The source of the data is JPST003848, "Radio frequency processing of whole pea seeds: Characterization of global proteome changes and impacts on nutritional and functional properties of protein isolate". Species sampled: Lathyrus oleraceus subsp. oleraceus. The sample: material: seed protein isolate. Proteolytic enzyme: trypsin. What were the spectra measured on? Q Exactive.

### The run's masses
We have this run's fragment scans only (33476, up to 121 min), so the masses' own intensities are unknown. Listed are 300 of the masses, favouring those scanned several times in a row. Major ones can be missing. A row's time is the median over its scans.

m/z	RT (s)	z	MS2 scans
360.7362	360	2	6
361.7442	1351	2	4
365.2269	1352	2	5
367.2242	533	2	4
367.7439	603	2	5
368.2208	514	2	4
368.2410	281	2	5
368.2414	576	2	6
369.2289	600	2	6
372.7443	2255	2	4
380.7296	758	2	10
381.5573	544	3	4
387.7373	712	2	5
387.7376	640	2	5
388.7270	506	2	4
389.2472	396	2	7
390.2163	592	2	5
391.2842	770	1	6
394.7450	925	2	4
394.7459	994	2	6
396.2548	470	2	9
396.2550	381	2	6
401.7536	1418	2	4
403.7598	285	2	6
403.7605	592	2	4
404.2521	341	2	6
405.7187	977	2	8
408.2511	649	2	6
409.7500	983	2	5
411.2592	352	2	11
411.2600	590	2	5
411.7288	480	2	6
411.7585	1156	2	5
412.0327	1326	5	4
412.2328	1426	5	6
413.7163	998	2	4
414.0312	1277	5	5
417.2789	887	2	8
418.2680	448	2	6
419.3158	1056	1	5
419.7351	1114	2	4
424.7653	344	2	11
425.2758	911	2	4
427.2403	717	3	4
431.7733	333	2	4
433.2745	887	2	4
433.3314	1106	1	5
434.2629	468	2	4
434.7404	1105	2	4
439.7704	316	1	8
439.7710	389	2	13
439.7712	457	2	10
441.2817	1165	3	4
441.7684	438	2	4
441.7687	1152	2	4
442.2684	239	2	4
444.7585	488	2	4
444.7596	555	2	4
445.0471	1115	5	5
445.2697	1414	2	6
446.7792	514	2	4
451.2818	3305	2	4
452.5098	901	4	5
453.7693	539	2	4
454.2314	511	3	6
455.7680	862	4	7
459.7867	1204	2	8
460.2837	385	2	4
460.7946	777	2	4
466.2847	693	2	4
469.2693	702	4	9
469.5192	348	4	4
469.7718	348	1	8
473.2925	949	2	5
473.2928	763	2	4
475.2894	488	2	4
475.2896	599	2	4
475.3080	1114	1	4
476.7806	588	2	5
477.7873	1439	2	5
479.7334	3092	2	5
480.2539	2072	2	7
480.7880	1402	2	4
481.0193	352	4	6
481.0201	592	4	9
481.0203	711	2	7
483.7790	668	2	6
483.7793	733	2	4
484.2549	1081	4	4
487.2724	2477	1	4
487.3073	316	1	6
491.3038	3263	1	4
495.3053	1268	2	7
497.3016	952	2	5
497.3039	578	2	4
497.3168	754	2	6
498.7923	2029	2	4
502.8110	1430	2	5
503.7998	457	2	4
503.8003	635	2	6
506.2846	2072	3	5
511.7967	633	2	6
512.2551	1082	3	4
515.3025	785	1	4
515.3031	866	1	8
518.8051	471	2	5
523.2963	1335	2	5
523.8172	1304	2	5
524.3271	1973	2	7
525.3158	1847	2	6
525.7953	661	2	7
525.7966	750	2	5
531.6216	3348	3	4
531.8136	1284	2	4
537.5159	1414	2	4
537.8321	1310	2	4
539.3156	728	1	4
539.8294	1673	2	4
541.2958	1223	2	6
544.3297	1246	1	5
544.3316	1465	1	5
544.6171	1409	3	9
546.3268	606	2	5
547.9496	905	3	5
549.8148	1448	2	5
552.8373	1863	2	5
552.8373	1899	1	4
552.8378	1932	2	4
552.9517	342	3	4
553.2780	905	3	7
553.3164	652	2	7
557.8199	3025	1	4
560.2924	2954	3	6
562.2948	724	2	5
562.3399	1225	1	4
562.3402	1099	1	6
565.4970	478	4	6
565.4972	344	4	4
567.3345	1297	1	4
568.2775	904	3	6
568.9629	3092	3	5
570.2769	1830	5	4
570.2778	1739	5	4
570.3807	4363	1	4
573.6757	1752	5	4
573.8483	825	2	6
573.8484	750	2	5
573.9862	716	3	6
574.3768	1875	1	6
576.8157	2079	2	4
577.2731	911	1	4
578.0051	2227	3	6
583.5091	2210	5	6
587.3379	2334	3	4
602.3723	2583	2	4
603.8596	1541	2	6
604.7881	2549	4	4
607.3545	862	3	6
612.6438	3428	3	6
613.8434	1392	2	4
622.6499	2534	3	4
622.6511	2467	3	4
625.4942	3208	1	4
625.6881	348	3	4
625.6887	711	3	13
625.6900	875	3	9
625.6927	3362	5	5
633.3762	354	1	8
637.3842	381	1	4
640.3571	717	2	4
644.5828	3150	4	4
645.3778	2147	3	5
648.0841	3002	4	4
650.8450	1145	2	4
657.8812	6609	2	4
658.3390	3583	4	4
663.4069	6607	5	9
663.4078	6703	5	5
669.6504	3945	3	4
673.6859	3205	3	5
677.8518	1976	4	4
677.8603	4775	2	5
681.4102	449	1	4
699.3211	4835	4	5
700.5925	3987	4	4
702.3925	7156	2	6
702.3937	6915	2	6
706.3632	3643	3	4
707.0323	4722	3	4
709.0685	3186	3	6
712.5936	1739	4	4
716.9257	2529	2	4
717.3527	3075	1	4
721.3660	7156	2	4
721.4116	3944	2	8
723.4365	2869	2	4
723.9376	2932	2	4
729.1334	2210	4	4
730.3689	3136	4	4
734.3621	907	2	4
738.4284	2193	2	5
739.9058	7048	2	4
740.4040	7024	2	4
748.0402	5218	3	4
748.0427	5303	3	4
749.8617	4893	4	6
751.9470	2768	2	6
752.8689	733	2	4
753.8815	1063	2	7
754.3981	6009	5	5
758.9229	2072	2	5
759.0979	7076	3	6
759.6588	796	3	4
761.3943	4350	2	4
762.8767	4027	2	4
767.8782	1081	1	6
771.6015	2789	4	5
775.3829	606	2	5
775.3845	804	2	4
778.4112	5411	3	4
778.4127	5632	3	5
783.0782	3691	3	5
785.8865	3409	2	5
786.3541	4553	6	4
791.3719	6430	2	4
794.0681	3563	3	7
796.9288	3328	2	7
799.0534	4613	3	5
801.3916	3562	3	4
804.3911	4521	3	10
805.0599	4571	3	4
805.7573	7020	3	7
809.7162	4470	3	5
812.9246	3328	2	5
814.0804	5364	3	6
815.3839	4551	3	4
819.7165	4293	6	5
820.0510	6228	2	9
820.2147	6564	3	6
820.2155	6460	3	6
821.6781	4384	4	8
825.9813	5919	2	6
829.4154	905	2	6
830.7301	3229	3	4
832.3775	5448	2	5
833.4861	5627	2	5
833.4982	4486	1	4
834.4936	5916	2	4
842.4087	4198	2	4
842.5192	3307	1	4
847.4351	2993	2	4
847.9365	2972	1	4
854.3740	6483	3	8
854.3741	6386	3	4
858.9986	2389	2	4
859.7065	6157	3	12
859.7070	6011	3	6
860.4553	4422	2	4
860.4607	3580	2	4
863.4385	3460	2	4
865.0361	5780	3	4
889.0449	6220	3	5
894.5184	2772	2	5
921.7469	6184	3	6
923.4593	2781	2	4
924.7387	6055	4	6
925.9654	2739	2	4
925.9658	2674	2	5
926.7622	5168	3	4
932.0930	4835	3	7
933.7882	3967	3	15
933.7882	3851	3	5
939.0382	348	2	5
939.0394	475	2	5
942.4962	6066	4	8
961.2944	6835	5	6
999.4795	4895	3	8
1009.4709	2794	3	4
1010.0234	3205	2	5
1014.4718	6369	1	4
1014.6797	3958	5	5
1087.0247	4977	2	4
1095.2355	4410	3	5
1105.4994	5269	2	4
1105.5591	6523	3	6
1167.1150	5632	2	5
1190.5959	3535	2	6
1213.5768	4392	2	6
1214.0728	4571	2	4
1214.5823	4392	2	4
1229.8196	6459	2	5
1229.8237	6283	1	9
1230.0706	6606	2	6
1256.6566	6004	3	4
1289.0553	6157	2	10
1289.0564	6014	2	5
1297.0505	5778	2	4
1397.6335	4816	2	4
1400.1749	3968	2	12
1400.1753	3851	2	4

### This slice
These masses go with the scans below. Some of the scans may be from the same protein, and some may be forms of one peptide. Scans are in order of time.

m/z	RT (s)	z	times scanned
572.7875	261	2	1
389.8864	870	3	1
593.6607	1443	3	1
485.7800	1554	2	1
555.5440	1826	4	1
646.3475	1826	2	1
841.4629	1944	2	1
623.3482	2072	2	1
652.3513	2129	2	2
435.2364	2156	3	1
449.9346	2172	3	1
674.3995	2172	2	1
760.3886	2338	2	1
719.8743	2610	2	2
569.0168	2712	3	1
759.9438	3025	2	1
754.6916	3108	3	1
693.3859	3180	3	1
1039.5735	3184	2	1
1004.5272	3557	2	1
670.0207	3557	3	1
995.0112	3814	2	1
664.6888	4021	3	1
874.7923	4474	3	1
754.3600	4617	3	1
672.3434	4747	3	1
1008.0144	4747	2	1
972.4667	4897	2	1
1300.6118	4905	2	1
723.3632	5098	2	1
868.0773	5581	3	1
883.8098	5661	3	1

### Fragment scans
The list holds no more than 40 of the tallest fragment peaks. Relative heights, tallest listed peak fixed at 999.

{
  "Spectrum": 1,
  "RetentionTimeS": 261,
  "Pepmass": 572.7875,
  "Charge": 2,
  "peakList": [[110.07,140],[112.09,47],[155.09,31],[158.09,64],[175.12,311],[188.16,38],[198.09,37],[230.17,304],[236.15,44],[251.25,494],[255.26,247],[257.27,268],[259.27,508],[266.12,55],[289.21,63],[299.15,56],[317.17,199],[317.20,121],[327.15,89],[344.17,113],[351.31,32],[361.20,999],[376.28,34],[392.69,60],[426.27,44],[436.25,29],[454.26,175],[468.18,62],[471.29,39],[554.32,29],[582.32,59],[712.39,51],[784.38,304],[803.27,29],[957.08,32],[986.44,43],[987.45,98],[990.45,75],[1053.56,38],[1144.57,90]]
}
Leading candidate: (tmt)-SHQSDWR
Match probability: 98%
From: Uncharacterized protein (KIW84_015425, A0A9D5BQR4)
Annotation: 110.07: immonium H, 112.09: immonium R-NH3, 158.09: y1-NH3, 175.12: y1, 230.17: intact tag, 266.12: internal HQ, 289.21: a1, 317.20: b1, 344.17: y2-NH3, 361.20: y2, 392.69: b5^2, 426.27: a2, 436.25: b2-H2O, 454.26: b2, 468.18: internal HQSD, 554.32: a3, 582.32: b3, 784.38: b5, 1144.57: parent

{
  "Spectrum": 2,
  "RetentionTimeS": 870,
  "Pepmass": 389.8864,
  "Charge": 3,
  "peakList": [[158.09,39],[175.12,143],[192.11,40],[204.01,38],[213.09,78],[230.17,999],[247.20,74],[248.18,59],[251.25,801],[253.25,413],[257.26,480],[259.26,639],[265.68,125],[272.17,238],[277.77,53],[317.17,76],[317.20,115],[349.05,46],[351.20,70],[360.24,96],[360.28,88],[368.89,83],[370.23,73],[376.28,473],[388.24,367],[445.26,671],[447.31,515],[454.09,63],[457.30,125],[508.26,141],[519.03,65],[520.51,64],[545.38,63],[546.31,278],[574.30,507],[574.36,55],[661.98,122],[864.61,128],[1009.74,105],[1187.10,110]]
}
Leading candidate: (tmt)-SAGEM(ox)AK(tmt)
Match probability: 99%
From: Uncharacterized protein (KIW84_015425, A0A9D5BQR4)
Annotation: 230.17: intact tag, 317.20: b1, 360.24: a2, 370.23: b2-H2O, 376.28: y1, 388.24: b2, 445.26: b3, 447.31: y2, 546.31: a4, 574.30: b4

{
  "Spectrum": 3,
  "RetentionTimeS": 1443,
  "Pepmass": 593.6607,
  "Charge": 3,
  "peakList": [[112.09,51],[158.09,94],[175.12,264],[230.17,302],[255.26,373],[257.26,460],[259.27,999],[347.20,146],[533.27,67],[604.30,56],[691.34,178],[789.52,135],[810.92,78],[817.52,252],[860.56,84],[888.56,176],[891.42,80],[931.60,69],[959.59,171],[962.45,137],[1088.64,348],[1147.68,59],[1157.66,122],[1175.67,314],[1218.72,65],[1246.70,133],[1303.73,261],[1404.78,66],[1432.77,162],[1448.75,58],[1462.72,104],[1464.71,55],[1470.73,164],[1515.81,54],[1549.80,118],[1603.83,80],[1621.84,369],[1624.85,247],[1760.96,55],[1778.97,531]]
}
Leading candidate: (tmt)-TK(tmt)EAAESAGETAR
Match probability: 99%
From: Uncharacterized protein (KIW84_015425, A0A9D5BQR4)
Annotation: 112.09: immonium R-NH3, 158.09: y1-NH3, 175.12: y1, 230.17: intact tag, 347.20: y3, 533.27: y5, 604.30: y6, 691.34: y7, 789.52: a3, 817.52: b3, 860.56: a4, 888.56: b4, 891.42: y9, 931.60: a5, 959.59: b5, 962.45: y10, 1088.64: b6, 1147.68: a7, 1157.66: b7-H2O, 1175.67: b7, 1218.72: a8, 1246.70: b8, 1303.73: b9, 1404.78: a10, 1432.77: b10, 1448.75: y12, 1515.81: b11-H2O, 1778.97: parent

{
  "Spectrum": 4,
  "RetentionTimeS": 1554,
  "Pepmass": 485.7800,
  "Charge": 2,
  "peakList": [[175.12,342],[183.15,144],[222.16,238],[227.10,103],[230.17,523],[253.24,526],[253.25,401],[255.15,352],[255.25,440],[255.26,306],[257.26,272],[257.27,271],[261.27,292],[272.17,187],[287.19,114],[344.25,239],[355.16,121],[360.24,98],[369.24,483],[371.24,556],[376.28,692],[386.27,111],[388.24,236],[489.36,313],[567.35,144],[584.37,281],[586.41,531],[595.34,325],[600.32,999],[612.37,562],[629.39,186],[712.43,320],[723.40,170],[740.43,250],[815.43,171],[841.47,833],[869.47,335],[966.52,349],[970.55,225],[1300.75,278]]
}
Leading candidate: (tmt)-GTPDVPR
Match probability: 98%
From: Monothiol glutaredoxin-S17 (KIW84_072936, A0A9D4VMA8)
Annotation: 175.12: y1, 230.17: intact tag, 255.15: y2-NH3, 272.17: y2, 287.19: b1, 360.24: a2, 371.24: y3, 388.24: b2, 600.32: b4, 970.55: parent
Looks chimeric with: (tmt)-RPEQEPIK(tmt) (3+, m/z 485.63): 376.28: y1, 489.36: y2, 586.41: y3, 612.37: b3, 740.43: b4, 869.47: b5, 966.52: b6

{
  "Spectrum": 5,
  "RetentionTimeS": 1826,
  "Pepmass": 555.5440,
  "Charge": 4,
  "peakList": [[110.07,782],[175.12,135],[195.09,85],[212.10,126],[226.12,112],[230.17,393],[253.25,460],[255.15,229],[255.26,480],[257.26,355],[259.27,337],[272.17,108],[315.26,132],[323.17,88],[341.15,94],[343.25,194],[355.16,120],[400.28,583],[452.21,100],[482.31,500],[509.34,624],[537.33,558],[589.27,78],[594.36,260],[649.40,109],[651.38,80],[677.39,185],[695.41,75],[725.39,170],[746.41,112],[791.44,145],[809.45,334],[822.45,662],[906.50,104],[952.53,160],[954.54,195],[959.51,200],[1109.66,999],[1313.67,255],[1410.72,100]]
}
Leading candidate: (tmt)-LGHGTNPPQEHPNEPLPR
Match probability: 99%
From: Uncharacterized protein (KIW84_056032, A0A9D4X1Z9)
Annotation: 110.07: immonium H, 175.12: y1, 195.09: internal GH, 212.10: internal NP, 226.12: internal PQ, 230.17: intact tag, 255.15: y2-NH3, 272.17: y2, 315.26: a1, 323.17: internal PPQ, 341.15: internal PNE, 343.25: b1, 355.16: internal PQE, 400.28: b2, 452.21: internal PPQE, 482.31: y4, 509.34: a3, 537.33: b3, 589.27: internal PPQEH, 594.36: b4, 677.39: b5-H2O, 695.41: b5, 725.39: y6, 791.44: b6-H2O, 809.45: b6, 822.45: y7, 906.50: b7, 959.51: y8, 1313.67: y11, 1410.72: y12

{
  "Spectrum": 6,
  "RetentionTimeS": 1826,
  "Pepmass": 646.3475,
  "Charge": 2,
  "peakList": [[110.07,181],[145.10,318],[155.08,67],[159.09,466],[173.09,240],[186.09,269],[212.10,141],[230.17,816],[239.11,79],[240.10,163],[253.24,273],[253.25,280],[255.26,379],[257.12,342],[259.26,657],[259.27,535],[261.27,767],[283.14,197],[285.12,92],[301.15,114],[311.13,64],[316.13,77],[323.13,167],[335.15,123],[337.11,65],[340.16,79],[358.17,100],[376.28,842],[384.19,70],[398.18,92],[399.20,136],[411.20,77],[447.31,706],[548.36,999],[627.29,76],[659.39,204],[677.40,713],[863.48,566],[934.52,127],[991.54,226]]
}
Leading candidate: TAQGAWETAK(tmt)
Match probability: 99%
From: Uncharacterized protein (KIW84_015425, A0A9D5BQR4)
Annotation: 145.10: a2, 155.08: b2-H2O, 159.09: immonium W, 173.09: b2, 186.09: internal QG, 230.17: intact tag, 257.12: internal AQG, 283.14: b3-H2O, 301.15: b3, 316.13: internal WE, 340.16: b4-H2O, 358.17: b4, 376.28: y1, 411.20: b5-H2O, 447.31: y2, 548.36: y3, 659.39: y4-H2O, 677.40: y4, 863.48: y5, 934.52: y6, 991.54: y7

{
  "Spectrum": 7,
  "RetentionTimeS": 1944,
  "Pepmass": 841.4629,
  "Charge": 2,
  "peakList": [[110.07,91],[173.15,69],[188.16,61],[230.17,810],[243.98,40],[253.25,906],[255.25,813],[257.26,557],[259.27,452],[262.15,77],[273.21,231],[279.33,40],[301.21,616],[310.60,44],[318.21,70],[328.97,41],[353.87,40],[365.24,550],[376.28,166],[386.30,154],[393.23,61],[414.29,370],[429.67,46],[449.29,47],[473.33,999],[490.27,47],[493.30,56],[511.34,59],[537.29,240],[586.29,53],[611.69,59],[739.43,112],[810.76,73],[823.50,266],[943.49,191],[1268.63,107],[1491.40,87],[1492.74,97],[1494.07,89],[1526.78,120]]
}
Leading candidate: (tmt)-ALPTESDEHPK(tmt)
Match probability: 99%
From: 60S ribosomal protein L18a-2 (KIW84_015067, A0A9D5GZV6)
Annotation: 110.07: immonium H, 230.17: intact tag, 273.21: a1, 301.21: b1, 376.28: y1, 386.30: a2, 414.29: b2, 473.33: y2, 511.34: b3, 586.29: y8^2, 739.43: y4, 943.49: b7, 1268.63: y9

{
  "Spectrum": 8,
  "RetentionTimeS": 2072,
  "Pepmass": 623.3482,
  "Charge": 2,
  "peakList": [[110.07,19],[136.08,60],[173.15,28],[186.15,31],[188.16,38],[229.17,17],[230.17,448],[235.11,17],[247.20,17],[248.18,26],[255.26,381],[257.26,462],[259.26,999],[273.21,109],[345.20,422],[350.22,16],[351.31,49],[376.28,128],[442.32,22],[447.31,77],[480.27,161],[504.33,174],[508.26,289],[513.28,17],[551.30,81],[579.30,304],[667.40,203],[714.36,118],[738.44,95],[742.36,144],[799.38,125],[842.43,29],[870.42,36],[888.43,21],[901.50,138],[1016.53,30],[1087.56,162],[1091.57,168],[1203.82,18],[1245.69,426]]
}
Leading candidate: (tmt)-DYAYGAK(tmt)
Match probability: 99%
From: Uncharacterized protein (KIW84_015425, A0A9D5BQR4)
Annotation: 136.08: immonium Y, 230.17: intact tag, 345.20: b1, 376.28: y1, 447.31: y2, 480.27: a2, 504.33: y3, 508.26: b2, 551.30: a3, 579.30: b3, 667.40: y4, 714.36: a4, 738.44: y5, 742.36: b4, 799.38: b5, 842.43: a6, 870.42: b6, 901.50: y6, 1245.69: parent

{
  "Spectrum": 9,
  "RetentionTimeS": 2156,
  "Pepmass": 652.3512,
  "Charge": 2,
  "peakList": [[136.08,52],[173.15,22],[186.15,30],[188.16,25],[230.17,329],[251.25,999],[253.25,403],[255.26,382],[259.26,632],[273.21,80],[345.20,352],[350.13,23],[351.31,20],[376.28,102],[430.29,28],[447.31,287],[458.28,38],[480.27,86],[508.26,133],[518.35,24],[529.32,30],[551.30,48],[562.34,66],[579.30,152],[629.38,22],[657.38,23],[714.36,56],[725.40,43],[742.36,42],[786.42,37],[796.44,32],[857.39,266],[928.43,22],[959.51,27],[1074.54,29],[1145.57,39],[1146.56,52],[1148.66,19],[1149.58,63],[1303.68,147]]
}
Leading candidate: (tmt)-DYAYDAK(tmt)
Match probability: 99%
From: Uncharacterized protein (KIW84_015425, A0A9D5BQR4)
Annotation: 136.08: immonium Y, 230.17: intact tag, 345.20: b1, 350.13: internal AYD, 376.28: y1, 430.29: y2-NH3, 447.31: y2, 480.27: a2, 508.26: b2, 551.30: a3, 562.34: y3, 579.30: b3, 714.36: a4, 725.40: y4, 742.36: b4, 796.44: y5, 857.39: b5, 928.43: b6, 959.51: y6
Looks chimeric with: (tmt)-DIAQEAAK(tmt) (2+, m/z 652.39): 458.28: b2, 518.35: y3, 529.32: b3, 657.38: b4, 786.42: b5

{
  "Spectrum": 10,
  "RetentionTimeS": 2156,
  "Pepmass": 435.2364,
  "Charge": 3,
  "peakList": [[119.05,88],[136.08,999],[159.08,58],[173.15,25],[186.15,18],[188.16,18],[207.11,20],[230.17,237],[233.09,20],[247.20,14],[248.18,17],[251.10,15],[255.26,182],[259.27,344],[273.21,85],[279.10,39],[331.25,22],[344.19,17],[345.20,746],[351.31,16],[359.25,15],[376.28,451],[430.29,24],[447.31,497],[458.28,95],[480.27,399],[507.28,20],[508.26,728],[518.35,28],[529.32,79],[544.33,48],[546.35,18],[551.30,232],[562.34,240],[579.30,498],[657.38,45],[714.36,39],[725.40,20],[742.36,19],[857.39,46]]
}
Same neutral mass as scan 9, in a different charge state and at about the same time. Shared peaks include scan 9's b2, b3, b4, b5, y1, y2, y3 and y4.
Leading candidate: (tmt)-DYAYDAK(tmt)
Match probability: 99%
From: Uncharacterized protein (KIW84_015425, A0A9D5BQR4)
Annotation: 136.08: immonium Y, 230.17: intact tag, 251.10: internal YD-CO, 279.10: internal YD, 345.20: b1, 359.25: y1-NH3, 376.28: y1, 430.29: y2-NH3, 447.31: y2, 480.27: a2, 508.26: b2, 544.33: y3-H2O, 551.30: a3, 562.34: y3, 579.30: b3, 714.36: a4, 725.40: y4, 742.36: b4, 857.39: b5

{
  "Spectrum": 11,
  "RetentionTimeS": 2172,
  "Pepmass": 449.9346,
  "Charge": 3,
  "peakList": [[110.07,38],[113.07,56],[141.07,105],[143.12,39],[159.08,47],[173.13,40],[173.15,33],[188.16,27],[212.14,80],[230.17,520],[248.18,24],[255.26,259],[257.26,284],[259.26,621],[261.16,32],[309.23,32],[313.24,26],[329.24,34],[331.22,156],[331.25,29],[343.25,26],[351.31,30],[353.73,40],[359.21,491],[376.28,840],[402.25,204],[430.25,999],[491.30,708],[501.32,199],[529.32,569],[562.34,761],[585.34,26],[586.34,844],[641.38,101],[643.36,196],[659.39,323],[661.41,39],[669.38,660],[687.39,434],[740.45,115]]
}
Leading candidate: (tmt)-EAVGTVADK(tmt)
Match probability: 99%
From: Uncharacterized protein (KIW84_015425, A0A9D5BQR4)
Annotation: 141.07: internal GT-H2O, 159.08: internal GT, 230.17: intact tag, 331.22: a1, 359.21: b1, 376.28: y1, 402.25: a2, 430.25: b2, 491.30: y2, 501.32: a3, 529.32: b3, 562.34: y3, 586.34: b4, 659.39: a5, 661.41: y4, 669.38: b5-H2O, 687.39: b5

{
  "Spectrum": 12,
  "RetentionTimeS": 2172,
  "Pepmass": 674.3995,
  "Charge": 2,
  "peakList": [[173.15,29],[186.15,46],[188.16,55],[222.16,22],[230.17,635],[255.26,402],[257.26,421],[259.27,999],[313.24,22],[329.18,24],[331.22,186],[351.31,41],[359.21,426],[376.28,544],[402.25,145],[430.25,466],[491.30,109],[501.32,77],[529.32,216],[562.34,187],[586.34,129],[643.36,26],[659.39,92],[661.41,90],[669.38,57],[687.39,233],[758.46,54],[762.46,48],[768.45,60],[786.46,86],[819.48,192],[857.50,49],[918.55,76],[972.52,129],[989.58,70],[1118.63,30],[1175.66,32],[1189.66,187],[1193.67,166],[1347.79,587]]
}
Same neutral mass as scan 11, at another charge and at about the same time. Recurring here: scan 11's b2, b3, b4, b5, y1, y2, y3 and y4.
Leading candidate: (tmt)-EAVGTVADK(tmt)
Match probability: 99%
From: Uncharacterized protein (KIW84_015425, A0A9D5BQR4)
Annotation: 230.17: intact tag, 329.18: internal AVGT, 331.22: a1, 359.21: b1, 376.28: y1, 402.25: a2, 430.25: b2, 491.30: y2, 501.32: a3, 529.32: b3, 562.34: y3, 586.34: b4, 659.39: a5, 661.41: y4, 669.38: b5-H2O, 687.39: b5, 758.46: a6, 762.46: y5, 768.45: b6-H2O, 786.46: b6, 819.48: y6, 857.50: b7, 918.55: y7, 972.52: b8, 989.58: y8, 1347.79: parent

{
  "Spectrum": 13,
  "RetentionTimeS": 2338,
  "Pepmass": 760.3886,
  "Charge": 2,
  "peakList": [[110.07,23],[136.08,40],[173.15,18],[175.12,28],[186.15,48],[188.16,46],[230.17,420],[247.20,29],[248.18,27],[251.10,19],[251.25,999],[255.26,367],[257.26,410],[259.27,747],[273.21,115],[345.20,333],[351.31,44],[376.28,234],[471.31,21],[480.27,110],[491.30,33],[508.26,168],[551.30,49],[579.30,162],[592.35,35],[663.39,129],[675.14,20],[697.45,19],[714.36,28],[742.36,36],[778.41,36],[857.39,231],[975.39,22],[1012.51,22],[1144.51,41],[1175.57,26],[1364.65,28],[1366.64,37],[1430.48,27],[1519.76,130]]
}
Leading candidate: (tmt)-DYAYDATDK(tmt)
Match probability: 99%
From: Uncharacterized protein (KIW84_015425, A0A9D5BQR4)
Annotation: 136.08: immonium Y, 230.17: intact tag, 345.20: b1, 376.28: y1, 480.27: a2, 491.30: y2, 508.26: b2, 551.30: a3, 579.30: b3, 592.35: y3, 663.39: y4, 714.36: a4, 742.36: b4, 778.41: y5, 857.39: b5, 1012.51: y7, 1144.51: b8, 1175.57: y8, 1519.76: parent

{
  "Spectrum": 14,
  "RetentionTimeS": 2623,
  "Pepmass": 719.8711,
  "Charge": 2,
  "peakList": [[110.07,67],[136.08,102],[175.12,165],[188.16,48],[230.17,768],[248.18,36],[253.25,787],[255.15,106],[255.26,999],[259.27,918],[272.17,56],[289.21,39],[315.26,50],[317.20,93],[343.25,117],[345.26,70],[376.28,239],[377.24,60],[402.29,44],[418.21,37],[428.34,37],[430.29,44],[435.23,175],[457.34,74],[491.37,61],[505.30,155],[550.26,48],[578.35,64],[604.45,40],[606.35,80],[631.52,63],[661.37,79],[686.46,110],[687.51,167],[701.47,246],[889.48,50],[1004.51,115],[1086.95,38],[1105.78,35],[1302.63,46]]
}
Leading candidate: (tmt)-SLSSGLDDYPR
Match probability: 99%
From: Mannosyl-oligosaccharide glucosidase (KIW84_071977, A0A9D4ZWK6)
Annotation: 136.08: immonium Y, 175.12: y1, 230.17: intact tag, 255.15: y2-NH3, 272.17: y2, 289.21: a1, 317.20: b1, 402.29: a2, 418.21: y3-NH3, 430.29: b2, 435.23: y3, 550.26: y4, 661.37: b5, 889.48: b7, 1004.51: b8

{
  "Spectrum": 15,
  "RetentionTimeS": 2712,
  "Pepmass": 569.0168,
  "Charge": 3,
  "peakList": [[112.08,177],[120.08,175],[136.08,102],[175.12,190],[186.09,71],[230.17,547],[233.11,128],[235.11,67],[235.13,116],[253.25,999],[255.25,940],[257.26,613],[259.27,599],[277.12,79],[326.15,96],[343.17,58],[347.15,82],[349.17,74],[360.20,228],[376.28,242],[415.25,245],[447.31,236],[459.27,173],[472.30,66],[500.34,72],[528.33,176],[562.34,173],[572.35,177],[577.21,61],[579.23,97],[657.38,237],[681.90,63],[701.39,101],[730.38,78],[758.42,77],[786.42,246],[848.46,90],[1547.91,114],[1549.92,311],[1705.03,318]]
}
Leading candidate: (tmt)-IEEELEK(tmt)K(tmt)
Match probability: 90%
From: Inosine-5'-monophosphate dehydrogenase (KIW84_032991, A0A9D4XX99)
Annotation: 230.17: intact tag, 376.28: y1, 472.30: b2, 681.90: y7^2, 730.38: b4, 1705.03: parent

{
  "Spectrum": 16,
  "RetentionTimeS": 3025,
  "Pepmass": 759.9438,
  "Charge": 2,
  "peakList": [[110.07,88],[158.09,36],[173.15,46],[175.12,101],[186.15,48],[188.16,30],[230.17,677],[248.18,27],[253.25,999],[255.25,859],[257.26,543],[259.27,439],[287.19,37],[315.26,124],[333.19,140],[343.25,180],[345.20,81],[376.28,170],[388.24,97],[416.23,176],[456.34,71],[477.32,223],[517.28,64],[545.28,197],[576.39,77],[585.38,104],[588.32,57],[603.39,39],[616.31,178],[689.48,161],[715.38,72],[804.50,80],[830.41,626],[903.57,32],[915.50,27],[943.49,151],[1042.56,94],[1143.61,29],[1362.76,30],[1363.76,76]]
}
Leading candidate: (tmt)-GEEAVDLVTK(tmt)
Match probability: 99%
From: Inosine-5'-monophosphate dehydrogenase (KIW84_032991, A0A9D4XX99)
Annotation: 230.17: intact tag, 287.19: b1, 376.28: y1, 388.24: a2, 416.23: b2, 477.32: y2, 517.28: a3, 545.28: b3, 576.39: y3, 588.32: a4, 616.31: b4, 689.48: y4, 715.38: b5, 804.50: y5, 830.41: b6, 903.57: y6, 915.50: a7, 943.49: b7, 1042.56: b8, 1143.61: b9

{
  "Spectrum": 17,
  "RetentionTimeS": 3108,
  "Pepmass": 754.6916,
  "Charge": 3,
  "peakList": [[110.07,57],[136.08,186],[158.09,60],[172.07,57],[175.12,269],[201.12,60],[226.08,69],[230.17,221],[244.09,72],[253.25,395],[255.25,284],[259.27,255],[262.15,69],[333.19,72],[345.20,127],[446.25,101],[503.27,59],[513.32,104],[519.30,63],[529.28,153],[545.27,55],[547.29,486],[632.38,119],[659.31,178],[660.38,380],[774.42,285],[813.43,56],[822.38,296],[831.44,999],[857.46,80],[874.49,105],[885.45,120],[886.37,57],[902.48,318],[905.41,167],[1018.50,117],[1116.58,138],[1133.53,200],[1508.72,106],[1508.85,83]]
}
Leading candidate: (tmt)-DTTLNGAVDLM(ox)YNEM(ox)ASR
Match probability: 99%
From: 60S ribosomal protein L18a-2 (KIW84_015067, A0A9D5GZV6)
Annotation: 136.08: immonium Y, 158.09: y1-NH3, 172.07: internal NG, 175.12: y1, 226.08: internal NE-H2O, 230.17: intact tag, 244.09: internal NE, 262.15: y2, 333.19: y3, 345.20: b1, 446.25: b2, 519.30: a3, 529.28: b3-H2O, 545.27: y5-CH4SO, 547.29: b3, 632.38: a4, 659.31: y6-CH4SO, 660.38: b4, 774.42: b5, 813.43: b6-H2O, 822.38: y7-CH4SO, 831.44: b6, 874.49: a7, 885.45: b7-NH3, 886.37: y7, 902.48: b7, 1116.58: b9

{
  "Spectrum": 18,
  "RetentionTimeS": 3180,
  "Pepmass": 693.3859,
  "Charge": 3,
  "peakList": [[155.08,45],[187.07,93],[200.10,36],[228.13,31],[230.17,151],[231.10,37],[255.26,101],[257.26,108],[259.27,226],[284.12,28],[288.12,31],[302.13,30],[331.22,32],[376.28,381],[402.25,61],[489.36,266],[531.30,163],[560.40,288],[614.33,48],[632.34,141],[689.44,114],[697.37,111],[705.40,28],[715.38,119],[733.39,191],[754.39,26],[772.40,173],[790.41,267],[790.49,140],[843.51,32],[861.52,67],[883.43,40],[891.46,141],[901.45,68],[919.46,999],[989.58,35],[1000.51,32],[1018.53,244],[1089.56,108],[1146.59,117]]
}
Leading candidate: (tmt)-TAETTGEVAGAATEALK(tmt)
Match probability: 99%
From: Uncharacterized protein (KIW84_015425, A0A9D5BQR4)
Annotation: 187.07: internal GE, 200.10: internal AGA, 228.13: internal VAG, 230.17: intact tag, 231.10: internal ET, 284.12: internal AET-H2O, 288.12: internal TGE, 302.13: internal AET, 331.22: b1, 376.28: y1, 402.25: b2, 489.36: y2, 531.30: b3, 560.40: y3, 614.33: b4-H2O, 632.34: b4, 689.44: y4, 705.40: a5, 715.38: b5-H2O, 733.39: b5, 772.40: b6-H2O, 790.41: b6, 790.49: y5, 843.51: y6-H2O, 861.52: y6, 891.46: a7, 901.45: b7-H2O, 919.46: b7, 989.58: y8, 1000.51: b8-H2O, 1018.53: b8, 1089.56: b9, 1146.59: b10

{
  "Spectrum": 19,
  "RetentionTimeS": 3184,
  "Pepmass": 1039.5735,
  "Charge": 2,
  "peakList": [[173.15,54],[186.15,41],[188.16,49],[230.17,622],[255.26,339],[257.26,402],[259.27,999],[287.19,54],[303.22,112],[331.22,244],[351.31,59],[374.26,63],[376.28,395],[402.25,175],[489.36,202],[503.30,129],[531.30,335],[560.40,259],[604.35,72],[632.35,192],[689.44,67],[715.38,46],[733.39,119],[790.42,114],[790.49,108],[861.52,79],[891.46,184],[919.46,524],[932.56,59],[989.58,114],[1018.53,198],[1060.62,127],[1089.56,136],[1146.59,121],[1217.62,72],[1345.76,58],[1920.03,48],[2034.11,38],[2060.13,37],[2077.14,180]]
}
Same neutral mass as scan 18, at another charge and at about the same time. Shared peaks include scan 18's b10, y1, y2, y3, y4, y5, y6 and y8.
Leading candidate: (tmt)-TAETTGEVAGAATEALK(tmt)
Match probability: 99%
From: Uncharacterized protein (KIW84_015425, A0A9D5BQR4)
Annotation: 230.17: intact tag, 303.22: a1, 331.22: b1, 374.26: a2, 376.28: y1, 402.25: b2, 489.36: y2, 503.30: a3, 531.30: b3, 560.40: y3, 604.35: a4, 632.35: b4, 689.44: y4, 715.38: b5-H2O, 733.39: b5, 790.42: b6, 790.49: y5, 861.52: y6, 891.46: a7, 919.46: b7, 932.56: y7, 989.58: y8, 1018.53: b8, 1060.62: y9, 1089.56: b9, 1146.59: b10, 1217.62: b11, 1345.76: y12

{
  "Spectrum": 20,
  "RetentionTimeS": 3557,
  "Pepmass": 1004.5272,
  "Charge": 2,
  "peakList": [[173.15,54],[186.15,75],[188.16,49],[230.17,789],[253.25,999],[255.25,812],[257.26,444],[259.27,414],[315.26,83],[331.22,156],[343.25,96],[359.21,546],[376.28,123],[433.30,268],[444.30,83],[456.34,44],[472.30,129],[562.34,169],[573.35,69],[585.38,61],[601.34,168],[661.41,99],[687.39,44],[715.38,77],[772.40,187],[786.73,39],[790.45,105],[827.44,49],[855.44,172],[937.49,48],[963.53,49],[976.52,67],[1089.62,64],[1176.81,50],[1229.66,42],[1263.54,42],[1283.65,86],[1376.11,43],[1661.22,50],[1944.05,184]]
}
Leading candidate: (tmt)-EIENGM(ox)LWEVEGK(tmt)
Match probability: 99%
From: Translationally-controlled tumor protein homolog (TCTP, P50906)
Annotation: 230.17: intact tag, 331.22: a1, 359.21: b1, 376.28: y1, 433.30: y2, 444.30: a2, 472.30: b2, 562.34: y3, 573.35: a3, 601.34: b3, 661.41: y4, 687.39: a4, 715.38: b4, 772.40: b5, 790.45: y5, 855.44: b6-CH4SO, 976.52: y6, 1089.62: y7, 1283.65: b9-CH4SO

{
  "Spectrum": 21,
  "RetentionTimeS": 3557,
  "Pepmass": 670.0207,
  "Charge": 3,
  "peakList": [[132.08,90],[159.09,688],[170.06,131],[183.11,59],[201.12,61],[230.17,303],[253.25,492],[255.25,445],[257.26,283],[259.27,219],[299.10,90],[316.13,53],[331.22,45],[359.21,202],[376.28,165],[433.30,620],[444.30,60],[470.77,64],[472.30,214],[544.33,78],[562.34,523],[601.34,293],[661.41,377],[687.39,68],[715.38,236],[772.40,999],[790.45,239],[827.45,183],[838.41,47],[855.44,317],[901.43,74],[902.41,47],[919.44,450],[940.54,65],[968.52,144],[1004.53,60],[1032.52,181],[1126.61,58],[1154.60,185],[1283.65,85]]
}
Same neutral mass as scan 20, in a different charge state and at about the same time. Shared peaks include that scan's b3, b4, b5, y1, y2, y3, y4 and y5.
Leading candidate: (tmt)-EIENGM(ox)LWEVEGK(tmt)
Match probability: 99%
From: Translationally-controlled tumor protein homolog (TCTP, P50906)
Annotation: 159.09: immonium W, 230.17: intact tag, 316.13: internal WE, 331.22: a1, 359.21: b1, 376.28: y1, 433.30: y2, 444.30: a2, 472.30: b2, 544.33: y3-H2O, 562.34: y3, 601.34: b3, 661.41: y4, 687.39: a4, 715.38: b4, 772.40: b5, 790.45: y5, 855.44: b6-CH4SO, 901.43: b6-H2O, 902.41: b6-NH3, 919.44: b6, 968.52: b7-CH4SO, 1004.53: parent^2, 1032.52: b7, 1154.60: b8-CH4SO, 1283.65: b9-CH4SO

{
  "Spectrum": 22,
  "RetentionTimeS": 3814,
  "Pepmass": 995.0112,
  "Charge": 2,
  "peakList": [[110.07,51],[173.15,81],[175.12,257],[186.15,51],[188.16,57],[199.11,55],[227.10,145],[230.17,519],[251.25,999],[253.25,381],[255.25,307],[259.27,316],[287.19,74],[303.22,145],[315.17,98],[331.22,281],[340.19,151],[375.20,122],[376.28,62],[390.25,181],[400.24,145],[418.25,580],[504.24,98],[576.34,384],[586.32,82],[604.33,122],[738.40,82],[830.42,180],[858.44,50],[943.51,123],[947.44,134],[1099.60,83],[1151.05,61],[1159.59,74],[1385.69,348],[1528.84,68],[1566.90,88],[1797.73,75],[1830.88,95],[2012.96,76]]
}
Leading candidate: (tmt)-TSWPELVGVSAEEAER
Match probability: 99%
From: Uncharacterized protein (KIW84_056032, A0A9D4X1Z9)
Annotation: 175.12: y1, 199.11: internal PE-CO, 227.10: internal PE, 230.17: intact tag, 303.22: a1, 315.17: internal GVSA, 331.22: b1, 340.19: internal PEL, 375.20: y3, 390.25: a2, 400.24: b2-H2O, 418.25: b2, 504.24: y4, 576.34: a3, 586.32: b3-H2O, 604.33: b3, 830.42: b5, 943.51: b6, 947.44: y9, 1099.60: b8, 1159.59: y11, 1385.69: y13

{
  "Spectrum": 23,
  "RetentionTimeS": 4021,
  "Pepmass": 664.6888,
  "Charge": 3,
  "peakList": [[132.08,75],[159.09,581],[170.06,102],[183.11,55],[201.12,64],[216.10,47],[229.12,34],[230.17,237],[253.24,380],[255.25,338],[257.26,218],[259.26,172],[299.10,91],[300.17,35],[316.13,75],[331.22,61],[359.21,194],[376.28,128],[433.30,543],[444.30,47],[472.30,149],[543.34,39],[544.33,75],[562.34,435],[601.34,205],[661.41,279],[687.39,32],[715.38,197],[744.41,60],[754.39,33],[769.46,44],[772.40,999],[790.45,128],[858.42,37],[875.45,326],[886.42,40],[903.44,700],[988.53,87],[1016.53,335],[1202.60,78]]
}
Against scan 20, the neutral mass is about 16.00 Da lighter. Recurring here: scan 20's b3, b4, b5, y1, y2, y3, y4 and y5.
Leading candidate: (tmt)-EIENGMLWEVEGK(tmt)
Match probability: 99%
From: Translationally-controlled tumor protein homolog (TCTP, P50906)
Annotation: 159.09: immonium W, 201.12: internal EV-CO, 229.12: internal EV, 230.17: intact tag, 300.17: internal LW, 316.13: internal WE, 331.22: a1, 359.21: b1, 376.28: y1, 433.30: y2, 444.30: a2, 472.30: b2, 544.33: y3-H2O, 562.34: y3, 601.34: b3, 661.41: y4, 687.39: a4, 715.38: b4, 744.41: a5, 754.39: b5-H2O, 772.40: b5, 790.45: y5, 875.45: a6, 886.42: b6-NH3, 903.44: b6, 988.53: a7, 1016.53: b7, 1202.60: b8

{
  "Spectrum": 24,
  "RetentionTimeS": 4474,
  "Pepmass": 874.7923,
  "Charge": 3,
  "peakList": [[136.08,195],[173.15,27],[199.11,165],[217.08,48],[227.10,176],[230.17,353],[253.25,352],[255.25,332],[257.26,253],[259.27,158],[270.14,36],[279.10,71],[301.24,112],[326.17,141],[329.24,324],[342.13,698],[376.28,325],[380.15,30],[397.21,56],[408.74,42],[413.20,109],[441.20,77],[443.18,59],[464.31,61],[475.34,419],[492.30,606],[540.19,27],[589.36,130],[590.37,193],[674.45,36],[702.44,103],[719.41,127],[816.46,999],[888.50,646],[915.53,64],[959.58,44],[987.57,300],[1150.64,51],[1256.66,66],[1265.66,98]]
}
Leading candidate: (tmt)-VYPLDAVYDTPEDVPEDVK(tmt)
Match probability: 99%
From: a variant or close relative of Enoyl-[acyl-carrier-protein] reductase [NADH], chloroplastic (KIW84_074015, A0A9D4VSL7)
Annotation: 136.08: immonium Y, 199.11: internal TP, 217.08: internal DT, 227.10: internal PE, 230.17: intact tag, 279.10: internal YD, 301.24: a1, 326.17: internal PLD, 329.24: b1, 342.13: internal PED, 376.28: y1, 380.15: internal YDT, 397.21: internal PLDA, 408.74: y5^2, 441.20: internal PEDV, 443.18: internal DTPE, 464.31: a2, 475.34: y2, 492.30: b2, 589.36: b3, 590.37: y3, 674.45: a4, 702.44: b4, 719.41: y4, 816.46: y5, 888.50: b6, 915.53: y6, 959.58: a7, 987.57: b7, 1150.64: b8, 1256.66: y9, 1265.66: b9

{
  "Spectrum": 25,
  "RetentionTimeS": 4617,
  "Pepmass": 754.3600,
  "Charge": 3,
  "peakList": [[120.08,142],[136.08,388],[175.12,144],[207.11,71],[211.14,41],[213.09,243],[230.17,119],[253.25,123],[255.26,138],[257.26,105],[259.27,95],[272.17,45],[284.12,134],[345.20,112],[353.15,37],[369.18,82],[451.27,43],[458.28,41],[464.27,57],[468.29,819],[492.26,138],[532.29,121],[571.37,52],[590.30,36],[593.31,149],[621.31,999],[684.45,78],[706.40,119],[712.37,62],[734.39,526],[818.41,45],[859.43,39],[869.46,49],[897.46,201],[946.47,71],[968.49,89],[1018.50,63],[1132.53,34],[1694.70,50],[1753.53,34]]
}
Leading candidate: (tmt)-DFEIYAPDASFEDPLM(ox)R
Match probability: 95%
From: NTF2-like domain-containing protein (KIW84_064664, A0A9D4WEY6)
Annotation: 120.08: immonium F, 136.08: immonium Y, 175.12: y1, 211.14: internal PL, 213.09: internal PD, 230.17: intact tag, 284.12: internal APD, 345.20: b1, 464.27: a2, 468.29: y4-CH4SO, 492.26: b2, 532.29: y4, 593.31: a3, 621.31: b3, 706.40: a4, 712.37: y6-CH4SO, 734.39: b4, 859.43: y7-CH4SO, 869.46: a5, 897.46: b5, 946.47: y8-CH4SO, 968.49: b6, 1132.53: y10-CH4SO

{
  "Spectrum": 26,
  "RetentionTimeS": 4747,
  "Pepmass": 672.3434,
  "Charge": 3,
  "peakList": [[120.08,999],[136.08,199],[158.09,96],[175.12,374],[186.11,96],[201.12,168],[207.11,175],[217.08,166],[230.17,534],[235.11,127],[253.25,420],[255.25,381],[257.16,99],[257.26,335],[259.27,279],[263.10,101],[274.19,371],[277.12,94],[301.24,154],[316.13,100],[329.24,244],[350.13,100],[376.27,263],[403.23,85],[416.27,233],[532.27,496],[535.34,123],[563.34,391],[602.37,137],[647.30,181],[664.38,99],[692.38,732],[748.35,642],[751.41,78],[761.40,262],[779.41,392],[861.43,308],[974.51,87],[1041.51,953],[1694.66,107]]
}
Leading candidate: (tmt)-VSFESFDILTDEEVR
Match probability: 99%
From: Monothiol glutaredoxin-S17 (KIW84_072936, A0A9D4VMA8)
Annotation: 120.08: immonium F, 158.09: y1-NH3, 175.12: y1, 207.11: internal SF-CO, 217.08: internal ES, 230.17: intact tag, 235.11: internal SF, 257.16: y2-NH3, 263.10: internal FD, 274.19: y2, 277.12: internal FE, 301.24: a1, 329.24: b1, 350.13: internal SFD, 403.23: y3, 416.27: b2, 532.27: y4, 535.34: a3, 563.34: b3, 647.30: y5, 664.38: a4, 692.38: b4, 748.35: y6, 761.40: b5-H2O, 779.41: b5, 861.43: y7, 974.51: y8, 1041.51: b7

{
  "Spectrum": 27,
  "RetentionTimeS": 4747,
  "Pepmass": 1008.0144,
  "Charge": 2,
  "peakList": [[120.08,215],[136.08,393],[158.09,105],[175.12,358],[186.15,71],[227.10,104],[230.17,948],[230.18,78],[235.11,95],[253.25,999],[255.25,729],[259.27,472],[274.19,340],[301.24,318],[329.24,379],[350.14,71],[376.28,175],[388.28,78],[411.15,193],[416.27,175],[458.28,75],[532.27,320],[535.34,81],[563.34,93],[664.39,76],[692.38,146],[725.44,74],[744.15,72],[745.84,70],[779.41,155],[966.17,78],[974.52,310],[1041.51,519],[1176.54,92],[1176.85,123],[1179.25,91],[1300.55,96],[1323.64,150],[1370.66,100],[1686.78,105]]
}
Same neutral mass as scan 26, at another charge and at about the same time. Recurring here: that scan's b3, b4, b5, b7, y1, y2, y4 and y8.
Leading candidate: (tmt)-VSFESFDILTDEEVR
Match probability: 99%
From: Monothiol glutaredoxin-S17 (KIW84_072936, A0A9D4VMA8)
Annotation: 120.08: immonium F, 158.09: y1-NH3, 175.12: y1, 230.17: intact tag, 235.11: internal SF, 274.19: y2, 301.24: a1, 329.24: b1, 350.14: internal SFD, 388.28: a2, 416.27: b2, 532.27: y4, 535.34: a3, 563.34: b3, 664.39: a4, 692.38: b4, 779.41: b5, 974.52: y8, 1041.51: b7, 1323.64: y11, 1686.78: y14

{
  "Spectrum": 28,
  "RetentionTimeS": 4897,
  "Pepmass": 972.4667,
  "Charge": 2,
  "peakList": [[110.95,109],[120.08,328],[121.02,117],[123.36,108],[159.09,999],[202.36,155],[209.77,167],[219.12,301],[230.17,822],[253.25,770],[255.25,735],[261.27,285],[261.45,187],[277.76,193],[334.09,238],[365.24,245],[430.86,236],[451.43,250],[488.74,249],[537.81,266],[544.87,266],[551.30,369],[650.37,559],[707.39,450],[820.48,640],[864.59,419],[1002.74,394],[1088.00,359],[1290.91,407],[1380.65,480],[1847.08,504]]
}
Leading candidate: (tmt)-YTGVGLNSEDDWM(ox)VL
Match probability: 70%
Also possible: (tmt)-YTGVGLNSEDDW(ox)MVL (15%)
From: Uncharacterized GPI-anchored protein At5g19230-like domain-containing protein (KIW84_030485, A0A9D4XPV0), if the peptide is right
Annotation for the leading candidate: 159.09: immonium W, 230.17: intact tag, 365.24: a1, 551.30: b3, 650.37: b4, 707.39: b5, 820.48: b6, 1380.65: b11

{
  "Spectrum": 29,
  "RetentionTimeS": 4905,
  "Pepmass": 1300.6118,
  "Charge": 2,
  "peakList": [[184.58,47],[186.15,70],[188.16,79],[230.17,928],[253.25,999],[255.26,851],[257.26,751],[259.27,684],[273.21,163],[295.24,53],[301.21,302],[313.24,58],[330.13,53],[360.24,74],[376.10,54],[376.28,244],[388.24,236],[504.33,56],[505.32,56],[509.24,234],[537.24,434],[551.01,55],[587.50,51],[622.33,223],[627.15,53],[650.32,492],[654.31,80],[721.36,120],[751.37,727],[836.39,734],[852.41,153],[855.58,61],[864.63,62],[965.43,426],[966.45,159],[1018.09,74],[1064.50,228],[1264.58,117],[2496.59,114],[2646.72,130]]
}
Leading candidate: [+229.1629]-ASC[+45.9877]LADEVAEEIQNTPC[+45.9877]EK[+229.1629]
Match probability: 90%
From: Uncharacterized GPI-anchored protein At5g19230-like domain-containing protein (KIW84_030485, A0A9D4XPV0)
Annotation: 230.17: intact tag, 273.21: a1, 301.21: b1, 330.13: internal AEE, 360.24: a2, 376.10: internal PC[+45.9877]E, 376.28: y1, 388.24: b2, 505.32: y2, 509.24: a3, 537.24: b3, 622.33: a4, 650.32: b4, 654.31: y3, 721.36: b5, 751.37: y4, 836.39: b6, 852.41: y5, 965.43: b7, 966.45: y6, 1064.50: b8, 1264.58: b10

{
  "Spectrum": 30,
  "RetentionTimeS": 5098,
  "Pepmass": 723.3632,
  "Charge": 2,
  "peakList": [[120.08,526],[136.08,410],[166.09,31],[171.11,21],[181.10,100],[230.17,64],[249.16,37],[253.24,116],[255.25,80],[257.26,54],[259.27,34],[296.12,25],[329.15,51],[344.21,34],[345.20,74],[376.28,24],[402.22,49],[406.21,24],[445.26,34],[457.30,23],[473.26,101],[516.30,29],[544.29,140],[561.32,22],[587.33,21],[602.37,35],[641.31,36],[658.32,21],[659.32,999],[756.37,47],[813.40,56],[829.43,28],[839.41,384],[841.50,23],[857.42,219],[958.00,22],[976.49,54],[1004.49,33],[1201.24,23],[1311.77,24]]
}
Leading candidate: (tmt)-DGAADPTFLYF
Match probability: 99%
From: Translationally-controlled tumor protein homolog (TCTP, P50906)
Annotation: 120.08: immonium F, 136.08: immonium Y, 166.09: y1, 230.17: intact tag, 329.15: y2, 345.20: b1, 402.22: b2, 445.26: a3, 473.26: b3, 516.30: a4, 544.29: b4, 641.31: b5-H2O, 659.32: b5, 756.37: b6, 829.43: a7, 839.41: b7-H2O, 857.42: b7, 976.49: a8, 1004.49: b8

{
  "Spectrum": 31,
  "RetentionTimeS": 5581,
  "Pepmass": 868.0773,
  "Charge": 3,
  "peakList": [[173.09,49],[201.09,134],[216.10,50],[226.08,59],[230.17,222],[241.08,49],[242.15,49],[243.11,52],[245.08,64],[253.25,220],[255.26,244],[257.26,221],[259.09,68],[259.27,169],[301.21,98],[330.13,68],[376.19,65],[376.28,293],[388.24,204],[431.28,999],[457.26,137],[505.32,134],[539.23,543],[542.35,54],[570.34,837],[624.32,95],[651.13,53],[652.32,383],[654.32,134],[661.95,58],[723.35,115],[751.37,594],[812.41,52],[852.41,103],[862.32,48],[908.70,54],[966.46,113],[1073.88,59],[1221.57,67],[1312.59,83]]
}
Leading candidate: [+229.1629]-ASC[+47.9847]LADEVAEEIQNTPC[+45.9877]EK[+229.1629]
Match probability: 40%
From: Uncharacterized GPI-anchored protein At5g19230-like domain-containing protein (KIW84_030485, A0A9D4XPV0), if the peptide is right
Annotation: 230.17: intact tag, 301.21: b1, 330.13: internal AEE, 376.19: y4^2, 376.28: y1, 388.24: b2, 505.32: y2, 539.23: b3, 624.32: a4, 652.32: b4, 654.32: y3, 723.35: b5, 751.37: y4, 852.41: y5, 966.46: y6

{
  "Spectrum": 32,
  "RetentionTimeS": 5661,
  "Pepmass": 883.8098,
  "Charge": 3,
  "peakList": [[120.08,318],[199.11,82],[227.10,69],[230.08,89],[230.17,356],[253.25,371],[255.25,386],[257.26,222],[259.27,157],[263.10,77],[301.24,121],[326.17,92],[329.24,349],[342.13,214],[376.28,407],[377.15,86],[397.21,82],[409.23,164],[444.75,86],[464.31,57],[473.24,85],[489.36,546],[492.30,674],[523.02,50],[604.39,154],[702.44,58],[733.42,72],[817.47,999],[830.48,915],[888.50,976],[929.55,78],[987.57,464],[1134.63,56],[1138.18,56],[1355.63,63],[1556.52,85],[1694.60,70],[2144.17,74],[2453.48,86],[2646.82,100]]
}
Leading candidate: (tmt)-VYPLDAVFDNLEDVPEDIK(tmt)
Match probability: 99%
From: Enoyl-[acyl-carrier-protein] reductase [NADH], chloroplastic (KIW84_074015, A0A9D4VSL7)
Annotation: 120.08: immonium F, 199.11: internal PE-CO, 227.10: internal PE, 230.08: internal DN, 230.17: intact tag, 263.10: internal FD, 301.24: a1, 326.17: internal PLD, 329.24: b1, 342.13: internal PED, 376.28: y1, 377.15: internal FDN, 397.21: internal PLDA, 464.31: a2, 489.36: y2, 492.30: b2, 604.39: y3, 702.44: b4, 733.42: y4, 817.47: b5, 830.48: y5, 888.50: b6, 929.55: y6, 987.57: b7, 1134.63: b8

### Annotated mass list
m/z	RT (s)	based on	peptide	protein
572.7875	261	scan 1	(tmt)-SHQSDWR	Uncharacterized protein (A0A9D5BQR4)
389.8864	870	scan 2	(tmt)-SAGEM(ox)AK(tmt)	Uncharacterized protein (A0A9D5BQR4)
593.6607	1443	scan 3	(tmt)-TK(tmt)EAAESAGETAR	Uncharacterized protein (A0A9D5BQR4)
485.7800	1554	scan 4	(tmt)-GTPDVPR	Monothiol glutaredoxin-S17 (A0A9D4VMA8)
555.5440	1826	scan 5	(tmt)-LGHGTNPPQEHPNEPLPR	Uncharacterized protein (A0A9D4X1Z9)
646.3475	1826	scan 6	TAQGAWETAK(tmt)	Uncharacterized protein (A0A9D5BQR4)
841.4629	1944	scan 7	(tmt)-ALPTESDEHPK(tmt)	60S ribosomal protein L18a-2 (A0A9D5GZV6)
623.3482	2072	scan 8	(tmt)-DYAYGAK(tmt)	Uncharacterized protein (A0A9D5BQR4)
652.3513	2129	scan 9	(tmt)-DYAYDAK(tmt)	Uncharacterized protein (A0A9D5BQR4)
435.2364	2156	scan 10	(tmt)-DYAYDAK(tmt)	Uncharacterized protein (A0A9D5BQR4)
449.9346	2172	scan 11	(tmt)-EAVGTVADK(tmt)	Uncharacterized protein (A0A9D5BQR4)
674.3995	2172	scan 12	(tmt)-EAVGTVADK(tmt)	Uncharacterized protein (A0A9D5BQR4)
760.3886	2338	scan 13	(tmt)-DYAYDATDK(tmt)	Uncharacterized protein (A0A9D5BQR4)
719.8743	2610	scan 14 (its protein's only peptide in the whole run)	(tmt)-SLSSGLDDYPR	Mannosyl-oligosaccharide glucosidase (A0A9D4ZWK6) (rests on one peptide)
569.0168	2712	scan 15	(tmt)-IEEELEK(tmt)K(tmt)	Inosine-5'-monophosphate dehydrogenase (A0A9D4XX99)
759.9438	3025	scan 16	(tmt)-GEEAVDLVTK(tmt)	Inosine-5'-monophosphate dehydrogenase (A0A9D4XX99)
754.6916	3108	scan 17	(tmt)-DTTLNGAVDLM(ox)YNEM(ox)ASR	60S ribosomal protein L18a-2 (A0A9D5GZV6)
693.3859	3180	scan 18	(tmt)-TAETTGEVAGAATEALK(tmt)	Uncharacterized protein (A0A9D5BQR4)
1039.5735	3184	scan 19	(tmt)-TAETTGEVAGAATEALK(tmt)	Uncharacterized protein (A0A9D5BQR4)
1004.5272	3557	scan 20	(tmt)-EIENGM(ox)LWEVEGK(tmt)	TCTP
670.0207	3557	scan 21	(tmt)-EIENGM(ox)LWEVEGK(tmt)	TCTP
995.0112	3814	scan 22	(tmt)-TSWPELVGVSAEEAER	Uncharacterized protein (A0A9D4X1Z9)
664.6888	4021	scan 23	(tmt)-EIENGMLWEVEGK(tmt)	TCTP
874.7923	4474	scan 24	(tmt)-VYPLDAVYDTPEDVPEDVK(tmt)	a variant or close relative of Enoyl-[acyl-carrier-protein] reductase [NADH], chloroplastic (A0A9D4VSL7)
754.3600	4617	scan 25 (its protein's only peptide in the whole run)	(tmt)-DFEIYAPDASFEDPLM(ox)R	NTF2-like domain-containing protein (A0A9D4WEY6) (rests on one peptide)
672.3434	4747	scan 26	(tmt)-VSFESFDILTDEEVR	Monothiol glutaredoxin-S17 (A0A9D4VMA8)
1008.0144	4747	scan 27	(tmt)-VSFESFDILTDEEVR	Monothiol glutaredoxin-S17 (A0A9D4VMA8)
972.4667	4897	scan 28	(tmt)-YTGVGLNSEDDWM(ox)VL (uncertain)	Uncharacterized GPI-anchored protein At5g19230-like domain-containing protein (A0A9D4XPV0), if the peptide is right
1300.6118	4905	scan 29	[+229.1629]-ASC[+45.9877]LADEVAEEIQNTPC[+45.9877]EK[+229.1629]	Uncharacterized GPI-anchored protein At5g19230-like domain-containing protein (A0A9D4XPV0)
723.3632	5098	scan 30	(tmt)-DGAADPTFLYF	TCTP
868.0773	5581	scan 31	[+229.1629]-ASC[+47.9847]LADEVAEEIQNTPC[+45.9877]EK[+229.1629] (only a guess)	Uncharacterized GPI-anchored protein At5g19230-like domain-containing protein (A0A9D4XPV0), if the peptide is right
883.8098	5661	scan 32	(tmt)-VYPLDAVFDNLEDVPEDIK(tmt)	Enoyl-[acyl-carrier-protein] reductase [NADH], chloroplastic (A0A9D4VSL7)

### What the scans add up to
- Scans 1, 2, 3, 6, 8, 9, 10, 11, 12, 13, 18 and 19: 9 peptides of Uncharacterized protein (KIW84_015425, A0A9D5BQR4). These scans cover residues 43-49, 125-131, 205-211, 214-235, 238-246, 265-288 and 290-299 of its 363 residues.
- Scans 4, 26 and 27: 2 peptides of Monothiol glutaredoxin-S17 (KIW84_072936, A0A9D4VMA8). These scans cover residues 326-340 and 411-417 of its 490 residues.
- Scans 5 and 22: 2 peptides of Uncharacterized protein (KIW84_056032, A0A9D4X1Z9). These scans cover residues 39-56 and 70-85 of its 131 residues.
- Scans 7 and 17: 2 peptides of 60S ribosomal protein L18a-2 (KIW84_015067, A0A9D5GZV6). These scans cover residues 48-58 and 131-148 of its 211 residues.
- Scans 15 and 16: 2 peptides of Inosine-5'-monophosphate dehydrogenase (KIW84_032991, A0A9D4XX99). These scans cover residues 184-191 and 201-210 of its 502 residues.
- Scans 20, 21, 23 and 30: 2 peptides of Translationally-controlled tumor protein homolog (TCTP, P50906). These scans cover residues 22-34 and 148-158 of its 167 residues.
- Scans 24 and 32: 2 peptides of Enoyl-[acyl-carrier-protein] reductase [NADH], chloroplastic (KIW84_074015, A0A9D4VSL7) or of its close relatives.